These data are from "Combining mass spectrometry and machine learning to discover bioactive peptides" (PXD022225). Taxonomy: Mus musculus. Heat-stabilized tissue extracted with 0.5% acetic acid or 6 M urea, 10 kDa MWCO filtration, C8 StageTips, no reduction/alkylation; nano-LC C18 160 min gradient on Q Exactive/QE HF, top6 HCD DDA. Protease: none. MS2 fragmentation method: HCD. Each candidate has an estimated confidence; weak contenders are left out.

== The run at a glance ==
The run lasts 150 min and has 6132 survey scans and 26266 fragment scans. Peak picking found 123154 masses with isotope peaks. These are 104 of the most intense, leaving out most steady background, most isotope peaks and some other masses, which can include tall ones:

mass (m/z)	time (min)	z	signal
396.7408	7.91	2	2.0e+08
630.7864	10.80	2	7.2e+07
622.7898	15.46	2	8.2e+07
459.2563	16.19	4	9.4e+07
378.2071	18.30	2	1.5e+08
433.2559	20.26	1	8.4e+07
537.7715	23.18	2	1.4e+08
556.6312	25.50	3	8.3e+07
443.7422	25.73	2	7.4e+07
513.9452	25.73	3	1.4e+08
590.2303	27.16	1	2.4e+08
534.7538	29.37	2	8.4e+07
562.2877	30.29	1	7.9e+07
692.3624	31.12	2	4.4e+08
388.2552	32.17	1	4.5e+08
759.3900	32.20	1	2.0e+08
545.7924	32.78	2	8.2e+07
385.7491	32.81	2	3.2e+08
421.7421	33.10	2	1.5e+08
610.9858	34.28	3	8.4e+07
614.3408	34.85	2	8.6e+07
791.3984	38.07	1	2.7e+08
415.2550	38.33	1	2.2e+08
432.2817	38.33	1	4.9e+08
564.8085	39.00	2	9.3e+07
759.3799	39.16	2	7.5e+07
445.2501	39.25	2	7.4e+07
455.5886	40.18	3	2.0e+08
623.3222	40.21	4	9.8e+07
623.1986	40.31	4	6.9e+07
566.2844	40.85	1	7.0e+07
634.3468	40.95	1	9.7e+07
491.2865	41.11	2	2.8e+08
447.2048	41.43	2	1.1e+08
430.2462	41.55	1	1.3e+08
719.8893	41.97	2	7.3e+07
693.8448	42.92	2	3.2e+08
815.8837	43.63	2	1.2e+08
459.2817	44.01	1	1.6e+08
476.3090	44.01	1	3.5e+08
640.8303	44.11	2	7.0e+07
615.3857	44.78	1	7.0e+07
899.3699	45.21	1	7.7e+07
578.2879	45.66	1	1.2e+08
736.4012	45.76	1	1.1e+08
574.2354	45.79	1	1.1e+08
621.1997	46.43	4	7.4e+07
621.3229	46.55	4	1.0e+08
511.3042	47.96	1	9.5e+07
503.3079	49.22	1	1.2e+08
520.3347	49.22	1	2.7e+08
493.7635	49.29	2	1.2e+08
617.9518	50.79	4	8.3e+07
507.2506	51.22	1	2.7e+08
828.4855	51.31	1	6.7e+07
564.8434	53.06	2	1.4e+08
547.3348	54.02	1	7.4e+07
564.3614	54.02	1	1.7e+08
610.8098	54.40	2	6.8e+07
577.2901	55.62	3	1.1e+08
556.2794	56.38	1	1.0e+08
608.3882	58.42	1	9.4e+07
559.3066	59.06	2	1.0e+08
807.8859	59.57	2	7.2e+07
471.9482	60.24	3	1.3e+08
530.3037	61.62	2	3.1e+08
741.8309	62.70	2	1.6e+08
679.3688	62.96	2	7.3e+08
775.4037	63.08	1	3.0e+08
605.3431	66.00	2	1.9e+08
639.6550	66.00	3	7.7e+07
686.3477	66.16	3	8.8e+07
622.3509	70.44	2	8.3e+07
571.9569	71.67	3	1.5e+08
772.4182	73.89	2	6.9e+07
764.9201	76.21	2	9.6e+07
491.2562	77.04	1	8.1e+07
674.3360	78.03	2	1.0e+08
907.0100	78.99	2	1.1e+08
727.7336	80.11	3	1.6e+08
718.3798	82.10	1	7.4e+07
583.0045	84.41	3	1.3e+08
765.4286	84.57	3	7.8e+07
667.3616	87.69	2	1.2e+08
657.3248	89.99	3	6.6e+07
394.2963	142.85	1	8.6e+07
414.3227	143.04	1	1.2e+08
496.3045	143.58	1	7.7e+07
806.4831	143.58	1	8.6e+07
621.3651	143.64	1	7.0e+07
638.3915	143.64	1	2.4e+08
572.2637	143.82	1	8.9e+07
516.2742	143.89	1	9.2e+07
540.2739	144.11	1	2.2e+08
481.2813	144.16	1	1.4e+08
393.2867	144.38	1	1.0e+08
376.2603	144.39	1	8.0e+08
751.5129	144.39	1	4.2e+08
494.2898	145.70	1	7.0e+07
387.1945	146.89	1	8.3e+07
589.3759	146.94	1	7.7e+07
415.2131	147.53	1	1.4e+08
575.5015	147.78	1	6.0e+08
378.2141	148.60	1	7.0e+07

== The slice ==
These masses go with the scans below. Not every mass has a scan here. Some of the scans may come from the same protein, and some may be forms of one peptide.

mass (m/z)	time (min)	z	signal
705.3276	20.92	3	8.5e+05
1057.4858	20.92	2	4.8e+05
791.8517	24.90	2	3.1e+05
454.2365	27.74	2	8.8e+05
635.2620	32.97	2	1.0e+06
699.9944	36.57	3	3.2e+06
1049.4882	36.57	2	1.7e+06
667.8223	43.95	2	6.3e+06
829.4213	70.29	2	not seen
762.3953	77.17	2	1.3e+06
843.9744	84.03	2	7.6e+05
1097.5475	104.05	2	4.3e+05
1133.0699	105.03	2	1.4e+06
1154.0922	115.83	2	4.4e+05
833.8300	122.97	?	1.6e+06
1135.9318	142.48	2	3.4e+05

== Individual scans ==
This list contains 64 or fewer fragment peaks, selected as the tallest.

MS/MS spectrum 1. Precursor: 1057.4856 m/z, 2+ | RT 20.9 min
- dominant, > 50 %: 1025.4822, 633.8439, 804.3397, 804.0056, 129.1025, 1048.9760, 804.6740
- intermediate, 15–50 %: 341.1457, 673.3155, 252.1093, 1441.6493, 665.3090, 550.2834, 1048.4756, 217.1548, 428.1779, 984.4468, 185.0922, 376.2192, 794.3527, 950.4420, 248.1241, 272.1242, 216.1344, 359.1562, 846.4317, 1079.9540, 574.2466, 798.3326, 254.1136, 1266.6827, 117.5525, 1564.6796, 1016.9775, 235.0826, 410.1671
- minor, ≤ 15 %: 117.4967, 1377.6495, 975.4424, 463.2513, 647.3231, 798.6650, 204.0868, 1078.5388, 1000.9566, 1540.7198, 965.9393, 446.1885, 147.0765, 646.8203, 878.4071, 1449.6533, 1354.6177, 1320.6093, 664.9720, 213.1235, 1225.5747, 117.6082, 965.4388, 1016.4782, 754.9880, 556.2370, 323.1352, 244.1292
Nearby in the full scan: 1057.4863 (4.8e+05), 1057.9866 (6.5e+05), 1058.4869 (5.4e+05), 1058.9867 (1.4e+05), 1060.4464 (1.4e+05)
Putative peptide: [+42.0106]-AASSSQVSEM[+15.9949]KGVEDSSKTQ
How sure: confident
Peak labels:
mz,ion
147.0765,y(1) +Q
248.1241,y(2) +T
376.2192,y(3) +K
463.2513,y(4) +S
550.2834,y(5) +S
665.3090,y(6) +D
794.3527,y(7) +E
950.4420,y(9) +GV
1078.5388,y(10) +K
1225.5747,y(11) +M[+15.9949]
1354.6177,y(12) +E
1441.6493,y(13) +S
1540.7198,y(14) +V
878.4071,y(16)^2 +SQ
965.4388,y(18)^2 +SS
1000.9566,y(19)^2 +A
185.0922,b(2) +[+42.0106]-AA
272.1242,b(3) +S
359.1562,b(4) +S
446.1885,b(5) +S
574.2466,b(6) +Q
673.3155,b(7) +V
1320.6093,b(13)
1449.6533,b(14) +E
1564.6796,b(15) +D
984.4468,b(19)^2
1377.6495,y(13)-64
254.1136,b(3)-18
341.1457,b(4)-18
428.1779,b(5)-18
556.2370,b(6)-18
975.4424,b(19)-18^2
244.1292,a(3)
1025.4822,p-64^2
1048.4756,p-18^2
1048.9760,p-17^2
216.1344,internal SK
965.9393,y(18)^2+i

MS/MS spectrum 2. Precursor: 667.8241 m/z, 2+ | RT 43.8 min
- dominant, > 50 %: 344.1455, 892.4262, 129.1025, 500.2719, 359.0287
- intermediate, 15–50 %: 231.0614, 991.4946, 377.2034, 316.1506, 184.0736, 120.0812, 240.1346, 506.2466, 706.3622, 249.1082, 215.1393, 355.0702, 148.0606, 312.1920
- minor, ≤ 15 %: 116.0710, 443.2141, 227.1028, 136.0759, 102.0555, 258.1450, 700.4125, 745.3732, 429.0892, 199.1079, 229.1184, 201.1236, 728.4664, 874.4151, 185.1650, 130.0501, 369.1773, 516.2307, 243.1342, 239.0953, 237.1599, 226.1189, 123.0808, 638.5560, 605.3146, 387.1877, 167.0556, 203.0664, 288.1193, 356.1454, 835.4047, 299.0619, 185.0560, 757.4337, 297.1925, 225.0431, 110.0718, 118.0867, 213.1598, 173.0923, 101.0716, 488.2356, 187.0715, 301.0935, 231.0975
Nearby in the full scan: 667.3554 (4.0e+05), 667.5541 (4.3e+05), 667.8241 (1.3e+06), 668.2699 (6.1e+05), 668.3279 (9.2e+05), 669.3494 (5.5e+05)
Putative peptide: DDIVGETVEKTE
How sure: confident
Peak labels:
mz,ion
148.0606,y(1) +E
249.1082,y(2) +T
377.2034,y(3) +K
506.2466,y(4) +E
605.3146,y(5) +V
706.3622,y(6) +T
835.4047,y(7) +E
892.4262,y(8) +G
991.4946,y(9) +V
231.0614,b(2) +DD
344.1455,b(3) +I
443.2141,b(4) +V
130.0501,y(1)-18
231.0975,y(2)-18
488.2356,y(4)-18
874.4151,y(8)-18
203.0664,a(2)
316.1506,a(3)
185.1650,internal IV-28
187.0715,internal GE
201.1236,internal TV
213.1598,internal IV
229.1184,internal DI
240.1346,internal EK-18
258.1450,internal EK
288.1193,internal GET
387.1877,internal VGET
102.0555,E immonium

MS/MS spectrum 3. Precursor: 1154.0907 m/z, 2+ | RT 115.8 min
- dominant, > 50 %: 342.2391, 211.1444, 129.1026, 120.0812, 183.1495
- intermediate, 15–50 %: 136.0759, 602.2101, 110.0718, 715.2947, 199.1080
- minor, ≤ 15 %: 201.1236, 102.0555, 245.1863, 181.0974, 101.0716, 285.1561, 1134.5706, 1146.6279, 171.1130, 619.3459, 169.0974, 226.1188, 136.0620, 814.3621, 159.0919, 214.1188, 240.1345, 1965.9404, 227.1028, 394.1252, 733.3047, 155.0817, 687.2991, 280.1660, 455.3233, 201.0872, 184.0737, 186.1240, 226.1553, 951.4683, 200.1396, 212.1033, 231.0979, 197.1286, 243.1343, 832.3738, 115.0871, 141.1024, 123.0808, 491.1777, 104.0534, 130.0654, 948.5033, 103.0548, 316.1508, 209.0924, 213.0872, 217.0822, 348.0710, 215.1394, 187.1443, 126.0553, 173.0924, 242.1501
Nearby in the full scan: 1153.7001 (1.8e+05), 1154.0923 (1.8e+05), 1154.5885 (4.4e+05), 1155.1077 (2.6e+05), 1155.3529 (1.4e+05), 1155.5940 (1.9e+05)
Putative peptide: EPYDDIVGETVEKTEFIPLL
How sure: probable
Peak labels:
mz,ion
245.1863,y(2) +LL
342.2391,y(3) +P
455.3233,y(4) +I
227.1028,b(2) +EP
733.3047,b(6)
832.3738,b(7) +V
1965.9404,b(17)
209.0924,b(2)-18
602.2101,b(5)-18
715.2947,b(6)-18
814.3621,b(7)-18
102.0555,a(1)
199.1080,a(2)
394.1252,internal YDD
491.1777,internal PYDD
120.0812,F immonium
136.0759,Y immonium

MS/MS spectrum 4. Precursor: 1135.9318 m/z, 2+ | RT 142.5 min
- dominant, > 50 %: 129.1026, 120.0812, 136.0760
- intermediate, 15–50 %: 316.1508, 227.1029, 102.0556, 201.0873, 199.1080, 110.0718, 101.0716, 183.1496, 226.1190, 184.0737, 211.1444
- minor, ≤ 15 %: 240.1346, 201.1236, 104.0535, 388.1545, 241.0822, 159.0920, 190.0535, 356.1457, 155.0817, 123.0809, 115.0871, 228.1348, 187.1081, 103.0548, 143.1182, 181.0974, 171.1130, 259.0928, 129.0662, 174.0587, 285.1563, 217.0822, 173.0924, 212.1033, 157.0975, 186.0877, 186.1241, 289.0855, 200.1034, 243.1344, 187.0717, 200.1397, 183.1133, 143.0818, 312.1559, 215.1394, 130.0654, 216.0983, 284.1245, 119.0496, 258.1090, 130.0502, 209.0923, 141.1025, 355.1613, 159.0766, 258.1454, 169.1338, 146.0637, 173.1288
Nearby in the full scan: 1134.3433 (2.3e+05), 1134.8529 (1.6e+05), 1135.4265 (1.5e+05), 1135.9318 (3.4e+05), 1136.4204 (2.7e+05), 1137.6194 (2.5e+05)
Putative peptide: unknown

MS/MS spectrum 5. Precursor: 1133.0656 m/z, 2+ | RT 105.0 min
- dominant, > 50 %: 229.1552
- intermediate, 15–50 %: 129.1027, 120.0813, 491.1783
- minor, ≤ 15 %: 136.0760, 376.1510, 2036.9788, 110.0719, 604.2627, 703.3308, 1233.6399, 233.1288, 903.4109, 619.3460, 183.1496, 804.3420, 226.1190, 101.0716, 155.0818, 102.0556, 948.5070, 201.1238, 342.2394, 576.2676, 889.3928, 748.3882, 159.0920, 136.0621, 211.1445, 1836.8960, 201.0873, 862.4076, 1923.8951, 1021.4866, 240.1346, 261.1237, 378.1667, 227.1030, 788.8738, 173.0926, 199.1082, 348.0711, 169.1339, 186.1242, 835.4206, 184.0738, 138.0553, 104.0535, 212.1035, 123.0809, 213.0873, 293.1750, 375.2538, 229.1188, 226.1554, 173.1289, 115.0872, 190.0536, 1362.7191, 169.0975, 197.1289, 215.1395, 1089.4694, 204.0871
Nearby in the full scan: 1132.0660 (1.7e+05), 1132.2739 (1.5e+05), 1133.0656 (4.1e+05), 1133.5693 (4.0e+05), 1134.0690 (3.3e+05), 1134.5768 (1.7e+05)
Putative peptide: AEPYDDIVGETVEKTEFIPL
How sure: probable
Peak labels:
mz,ion
229.1552,y(2) +PL
342.2394,y(3) +I
1362.7191,y(12)
201.0873,b(2) +AE
804.3420,b(7)
903.4109,b(8) +V
1089.4694,b(10) +GE
1923.8951,b(17)
2036.9788,b(18) +I
211.1445,y(2)-18
173.0926,a(2)
173.1289,internal TV-28
199.1082,internal EP-28
201.1238,internal TV
227.1030,internal EP
229.1188,internal DI
233.1288,internal PY-28
261.1237,internal PY
376.1510,internal PYD
378.1667,internal TEF
491.1783,internal PYDD
604.2627,internal PYDDI
703.3308,internal PYDDIV
102.0556,E immonium
120.0813,F immonium
136.0760,Y immonium

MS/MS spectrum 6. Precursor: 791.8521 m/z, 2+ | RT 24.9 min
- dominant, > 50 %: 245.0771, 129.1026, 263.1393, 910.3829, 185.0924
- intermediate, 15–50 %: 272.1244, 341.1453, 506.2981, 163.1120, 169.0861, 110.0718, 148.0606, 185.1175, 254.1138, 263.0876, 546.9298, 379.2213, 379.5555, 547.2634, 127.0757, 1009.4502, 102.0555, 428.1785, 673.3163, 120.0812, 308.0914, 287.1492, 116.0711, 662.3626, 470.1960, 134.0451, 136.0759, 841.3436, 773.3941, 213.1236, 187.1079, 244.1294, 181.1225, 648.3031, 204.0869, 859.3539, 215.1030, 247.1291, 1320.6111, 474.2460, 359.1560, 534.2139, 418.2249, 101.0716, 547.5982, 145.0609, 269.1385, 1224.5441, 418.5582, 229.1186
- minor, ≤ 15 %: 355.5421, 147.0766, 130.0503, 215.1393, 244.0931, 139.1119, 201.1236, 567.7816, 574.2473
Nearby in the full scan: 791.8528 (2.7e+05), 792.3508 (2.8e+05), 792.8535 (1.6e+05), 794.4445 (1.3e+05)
Against scan 1, the neutral mass is about 531.27 Da lighter. Recurring here: that scan's b(2), b(3), b(4), b(6), b(7) and b(13). Shifted by that mass: scan 1's y(6) to 134.0451 (y(1) here), y(7) to 263.0876 (y(2) here), y(13) to 910.3829 (y(8) here), y(14) to 1009.4502 (y(9) here).
Putative peptide: [+42.0106]-AASSSQVSEM[+15.9949]KGVED
How sure: confident
Peak labels:
mz,ion
134.0451,y(1) +D
263.0876,y(2) +E
910.3829,y(8)
1009.4502,y(9) +V
1224.5441,y(11) +SQ
185.0924,b(2) +[+42.0106]-AA
272.1244,b(3) +S
359.1560,b(4) +S
574.2473,b(6) +SQ
673.3163,b(7) +V
1320.6111,b(13)
245.0771,y(2)-18
254.1138,b(3)-18
341.1453,b(4)-18
428.1785,b(5)-18
244.1294,a(3)
101.0716,Q immonium
102.0555,E immonium

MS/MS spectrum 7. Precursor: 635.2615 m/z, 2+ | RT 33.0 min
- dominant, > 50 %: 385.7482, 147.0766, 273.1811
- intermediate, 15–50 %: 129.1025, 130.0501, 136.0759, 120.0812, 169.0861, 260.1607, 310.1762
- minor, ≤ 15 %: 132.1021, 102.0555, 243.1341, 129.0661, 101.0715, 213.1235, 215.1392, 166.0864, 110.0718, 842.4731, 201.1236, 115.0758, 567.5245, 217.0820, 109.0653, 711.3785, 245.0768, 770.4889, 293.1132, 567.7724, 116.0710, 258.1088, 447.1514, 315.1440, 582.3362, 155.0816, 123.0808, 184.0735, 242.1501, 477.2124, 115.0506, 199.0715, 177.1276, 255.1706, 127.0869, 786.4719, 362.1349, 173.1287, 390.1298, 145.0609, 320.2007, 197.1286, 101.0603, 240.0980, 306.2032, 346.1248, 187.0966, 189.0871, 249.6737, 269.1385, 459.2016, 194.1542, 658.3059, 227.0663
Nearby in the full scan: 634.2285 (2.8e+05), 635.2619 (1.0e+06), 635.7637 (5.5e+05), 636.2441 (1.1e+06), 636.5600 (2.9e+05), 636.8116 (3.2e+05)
Putative peptide: EDYESEEQLQ
How sure: probable
Peak labels:
mz,ion
147.0766,y(1) +Q
260.1607,y(2) +L
245.0768,b(2) +ED
129.0661,y(1)-18
130.0501,y(1)-17
242.1501,y(2)-18
243.1341,y(2)-17
227.0663,b(2)-18
390.1298,b(3)-18
102.0555,a(1)
217.0820,a(2)
346.1248,internal ESE
101.0715,Q immonium
136.0759,Y immonium

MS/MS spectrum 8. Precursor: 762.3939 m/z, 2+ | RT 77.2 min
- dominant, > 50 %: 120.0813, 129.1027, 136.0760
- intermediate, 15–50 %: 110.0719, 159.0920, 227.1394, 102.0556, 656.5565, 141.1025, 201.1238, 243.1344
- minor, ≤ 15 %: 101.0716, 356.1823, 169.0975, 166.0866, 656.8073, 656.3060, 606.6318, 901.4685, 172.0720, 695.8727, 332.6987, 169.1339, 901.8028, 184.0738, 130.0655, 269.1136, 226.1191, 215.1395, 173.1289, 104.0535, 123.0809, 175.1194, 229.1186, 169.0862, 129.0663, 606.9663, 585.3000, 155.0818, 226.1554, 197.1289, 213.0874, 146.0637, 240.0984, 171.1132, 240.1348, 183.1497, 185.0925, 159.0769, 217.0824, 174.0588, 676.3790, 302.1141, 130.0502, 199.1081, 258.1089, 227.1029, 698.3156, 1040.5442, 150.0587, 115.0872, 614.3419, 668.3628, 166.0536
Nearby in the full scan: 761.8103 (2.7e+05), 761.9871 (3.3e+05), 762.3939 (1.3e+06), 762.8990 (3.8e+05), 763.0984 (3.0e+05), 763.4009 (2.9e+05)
Putative peptide: [+42.0106]-ALEQTLKKDWYS
How sure: probable
Peak labels:
mz,ion
269.1136,y(2) +YS
698.3156,y(5) +KDW
1040.5442,y(8) +TLK
227.1394,b(2) +[+42.0106]-AL
356.1823,b(3) +E
101.0716,Q immonium
102.0556,E immonium
136.0760,Y immonium
159.0920,W immonium

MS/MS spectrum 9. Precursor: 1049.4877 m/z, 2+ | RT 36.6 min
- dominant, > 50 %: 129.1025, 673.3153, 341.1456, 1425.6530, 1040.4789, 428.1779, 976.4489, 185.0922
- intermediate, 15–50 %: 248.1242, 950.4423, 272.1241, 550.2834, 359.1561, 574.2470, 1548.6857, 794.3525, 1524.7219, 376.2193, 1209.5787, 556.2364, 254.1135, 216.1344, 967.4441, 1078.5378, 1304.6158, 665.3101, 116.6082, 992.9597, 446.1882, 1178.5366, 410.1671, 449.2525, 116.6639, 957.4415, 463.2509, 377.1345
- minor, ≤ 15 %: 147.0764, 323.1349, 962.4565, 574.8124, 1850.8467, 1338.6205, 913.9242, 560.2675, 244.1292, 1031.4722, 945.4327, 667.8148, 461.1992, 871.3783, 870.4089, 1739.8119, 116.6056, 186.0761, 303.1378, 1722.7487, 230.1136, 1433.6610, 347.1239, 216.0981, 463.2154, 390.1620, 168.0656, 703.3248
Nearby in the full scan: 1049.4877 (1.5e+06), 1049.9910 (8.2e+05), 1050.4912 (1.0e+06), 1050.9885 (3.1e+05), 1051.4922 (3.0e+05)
Against scan 1, this peptide measures about 16.00 Da lighter. The peaks in common include that scan's y(2), y(3), y(4), y(5), y(6), y(7), y(9) and y(10). Shifted by that mass, divided by the ion's charge: that scan's b(13) to 1304.6158, b(14) to 1433.6610, b(15) to 1548.6857, b(19)^2 to 976.4489, y(11) to 1209.5787.
Putative peptide: [+42.0106]-AASSSQVSEMKGVEDSSKTQ
How sure: confident
Peak labels:
mz,ion
147.0764,y(1) +Q
248.1242,y(2) +T
376.2193,y(3) +K
463.2509,y(4) +S
550.2834,y(5) +S
665.3101,y(6) +D
794.3525,y(7) +E
950.4423,y(9) +GV
1078.5378,y(10) +K
1209.5787,y(11) +M
1338.6205,y(12) +E
1425.6530,y(13) +S
1524.7219,y(14) +V
1739.8119,y(16) +SQ
870.4089,y(16)^2
913.9242,y(17)^2 +S
957.4415,y(18)^2 +S
992.9597,y(19)^2 +A
185.0922,b(2) +[+42.0106]-AA
272.1241,b(3) +S
359.1561,b(4) +S
446.1882,b(5) +S
574.2470,b(6) +Q
673.3153,b(7) +V
1304.6158,b(13)
1433.6610,b(14) +E
1548.6857,b(15) +D
1722.7487,b(17) +SS
1850.8467,b(18) +K
976.4489,b(19)^2 +T
230.1136,y(2)-18
254.1135,b(3)-18
341.1456,b(4)-18
428.1779,b(5)-18
556.2364,b(6)-18
871.3783,b(9)-18
967.4441,b(19)-18^2
244.1292,a(3)
1040.4789,p-18^2
216.0981,internal SQ
216.1344,internal SK
390.1620,internal SSSQ

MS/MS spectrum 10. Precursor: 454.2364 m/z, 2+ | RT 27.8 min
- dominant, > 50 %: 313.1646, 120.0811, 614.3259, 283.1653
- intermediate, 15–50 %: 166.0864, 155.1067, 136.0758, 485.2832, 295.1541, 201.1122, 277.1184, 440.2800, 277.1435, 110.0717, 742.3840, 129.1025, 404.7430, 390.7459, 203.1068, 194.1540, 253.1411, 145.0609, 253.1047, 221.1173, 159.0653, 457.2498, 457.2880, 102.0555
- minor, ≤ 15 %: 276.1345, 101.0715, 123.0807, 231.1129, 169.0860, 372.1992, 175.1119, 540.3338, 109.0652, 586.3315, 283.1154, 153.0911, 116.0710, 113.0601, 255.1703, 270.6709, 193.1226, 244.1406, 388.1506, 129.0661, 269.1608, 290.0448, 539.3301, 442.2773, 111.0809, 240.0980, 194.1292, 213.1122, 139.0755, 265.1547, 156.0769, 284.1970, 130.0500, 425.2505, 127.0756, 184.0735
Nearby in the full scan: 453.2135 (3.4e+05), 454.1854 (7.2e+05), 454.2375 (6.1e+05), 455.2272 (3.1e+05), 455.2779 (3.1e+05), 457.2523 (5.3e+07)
Putative peptide: not identified

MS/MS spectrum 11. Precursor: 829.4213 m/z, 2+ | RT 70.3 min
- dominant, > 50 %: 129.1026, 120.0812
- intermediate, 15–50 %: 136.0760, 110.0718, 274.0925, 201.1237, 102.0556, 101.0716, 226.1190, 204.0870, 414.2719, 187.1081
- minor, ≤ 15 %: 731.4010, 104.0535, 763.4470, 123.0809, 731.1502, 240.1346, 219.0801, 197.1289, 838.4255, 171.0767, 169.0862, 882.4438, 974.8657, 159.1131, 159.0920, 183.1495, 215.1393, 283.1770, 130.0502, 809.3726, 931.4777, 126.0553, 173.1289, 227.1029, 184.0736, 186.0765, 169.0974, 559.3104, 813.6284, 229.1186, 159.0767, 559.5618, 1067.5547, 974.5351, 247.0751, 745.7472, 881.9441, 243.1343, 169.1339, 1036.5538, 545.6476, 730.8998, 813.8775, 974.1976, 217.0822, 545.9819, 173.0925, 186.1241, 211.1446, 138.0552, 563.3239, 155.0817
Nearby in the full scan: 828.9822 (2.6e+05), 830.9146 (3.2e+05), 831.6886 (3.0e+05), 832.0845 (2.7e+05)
Putative peptide: unassigned

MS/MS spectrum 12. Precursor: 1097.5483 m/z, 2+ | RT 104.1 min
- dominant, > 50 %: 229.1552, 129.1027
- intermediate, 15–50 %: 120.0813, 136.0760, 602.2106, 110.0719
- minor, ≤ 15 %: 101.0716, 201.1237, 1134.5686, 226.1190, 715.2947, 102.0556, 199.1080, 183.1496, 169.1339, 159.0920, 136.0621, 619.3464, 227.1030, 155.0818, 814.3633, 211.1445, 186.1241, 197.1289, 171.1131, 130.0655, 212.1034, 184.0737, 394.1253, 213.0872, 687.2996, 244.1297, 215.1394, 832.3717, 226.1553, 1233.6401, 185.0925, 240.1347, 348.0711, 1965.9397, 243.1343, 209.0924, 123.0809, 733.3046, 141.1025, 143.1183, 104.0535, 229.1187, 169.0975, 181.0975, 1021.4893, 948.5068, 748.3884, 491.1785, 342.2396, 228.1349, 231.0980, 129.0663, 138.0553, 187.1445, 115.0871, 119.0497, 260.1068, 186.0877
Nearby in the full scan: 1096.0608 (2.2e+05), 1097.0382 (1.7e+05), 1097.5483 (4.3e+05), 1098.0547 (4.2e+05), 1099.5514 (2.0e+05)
Against scan 5, the neutral mass is about 71.03 Da lighter. The peaks in common include scan 5's y(2) and y(3). Shifted by that mass: scan 5's b(7) to 733.3046 (b(6) here), b(8) to 832.3717 (b(7) here), b(18) to 1965.9397 (b(17) here).
Putative peptide: EPYDDIVGETVEKTEFIPL
How sure: probable
Peak labels:
mz,ion
229.1552,y(2) +PL
342.2396,y(3) +I
227.1030,b(2) +EP
733.3046,b(6)
832.3717,b(7) +V
1965.9397,b(17)
211.1445,y(2)-18
209.0924,b(2)-18
602.2106,b(5)-18
715.2947,b(6)-18
814.3633,b(7)-18
102.0556,a(1)
199.1080,a(2)
201.1237,internal TV
213.0872,internal ET-18
229.1187,internal DI
231.0980,internal ET
394.1253,internal YDD
491.1785,internal PYDD
120.0813,F immonium
136.0760,Y immonium

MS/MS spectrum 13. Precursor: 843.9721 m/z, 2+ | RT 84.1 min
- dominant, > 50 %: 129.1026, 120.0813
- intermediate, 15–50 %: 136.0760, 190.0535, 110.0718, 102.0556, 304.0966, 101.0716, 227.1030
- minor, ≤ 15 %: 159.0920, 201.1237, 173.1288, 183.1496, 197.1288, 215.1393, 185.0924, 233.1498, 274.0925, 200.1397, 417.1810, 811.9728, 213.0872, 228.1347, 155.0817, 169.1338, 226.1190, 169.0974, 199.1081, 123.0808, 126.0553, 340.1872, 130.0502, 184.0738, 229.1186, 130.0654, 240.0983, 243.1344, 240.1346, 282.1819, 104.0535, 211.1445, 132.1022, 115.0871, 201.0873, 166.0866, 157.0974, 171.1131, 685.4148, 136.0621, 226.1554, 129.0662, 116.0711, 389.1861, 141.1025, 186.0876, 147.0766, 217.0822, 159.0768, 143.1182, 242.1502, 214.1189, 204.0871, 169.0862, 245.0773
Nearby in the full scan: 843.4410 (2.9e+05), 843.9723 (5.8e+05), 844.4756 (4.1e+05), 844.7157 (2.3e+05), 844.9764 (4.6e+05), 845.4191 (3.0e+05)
Putative peptide: [+42.0106]-M[+15.9949]NLEKLSKPELLTL
How sure: probable
Peak labels:
mz,ion
132.1022,y(1) +L
233.1498,y(2) +T
685.4148,y(6)
190.0535,b(1) +[+42.0106]-M[+15.9949]
304.0966,b(2) +N
417.1810,b(3) +L
215.1393,y(2)-18
240.0983,b(2)-64
389.1861,a(3)
811.9728,p-64^2
102.0556,E immonium
104.0535,M immonium

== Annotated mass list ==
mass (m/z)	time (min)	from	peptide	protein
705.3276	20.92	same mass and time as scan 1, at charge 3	[+42.0106]-AASSSQVSEM[+15.9949]KGVEDSSKTQ	Prrt2
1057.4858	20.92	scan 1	[+42.0106]-AASSSQVSEM[+15.9949]KGVEDSSKTQ	Prrt2
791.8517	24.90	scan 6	[+42.0106]-AASSSQVSEM[+15.9949]KGVED	Prrt2
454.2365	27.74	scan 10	unlabelled	-
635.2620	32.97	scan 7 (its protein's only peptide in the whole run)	EDYESEEQLQ	Coq9 (rests on one peptide)
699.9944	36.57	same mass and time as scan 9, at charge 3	[+42.0106]-AASSSQVSEMKGVEDSSKTQ	Prrt2
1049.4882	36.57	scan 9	[+42.0106]-AASSSQVSEMKGVEDSSKTQ	Prrt2
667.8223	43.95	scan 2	DDIVGETVEKTE	Map4
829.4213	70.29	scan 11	unlabelled	-
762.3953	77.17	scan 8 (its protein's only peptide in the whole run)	[+42.0106]-ALEQTLKKDWYS	Dnajc24 (rests on one peptide)
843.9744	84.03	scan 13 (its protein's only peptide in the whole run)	[+42.0106]-M[+15.9949]NLEKLSKPELLTL	Cttnbp2nl (rests on one peptide)
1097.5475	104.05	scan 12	EPYDDIVGETVEKTEFIPL	Map4
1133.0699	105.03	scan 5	AEPYDDIVGETVEKTEFIPL	Map4
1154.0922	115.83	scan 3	EPYDDIVGETVEKTEFIPLL	Map4
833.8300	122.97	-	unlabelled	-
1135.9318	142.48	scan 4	unlabelled	-

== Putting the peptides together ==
- Scans 1, 6 and 9: 2 peptides of Proline-rich transmembrane protein 2 (Prrt2, E9PUL5). These scans cover residues 2-21 of its 346 residues.
- Scans 2, 3, 5 and 12: 4 peptides of Microtubule-associated protein 4 (Map4, P27546). These scans cover residues 31-51 of its 1125 residues.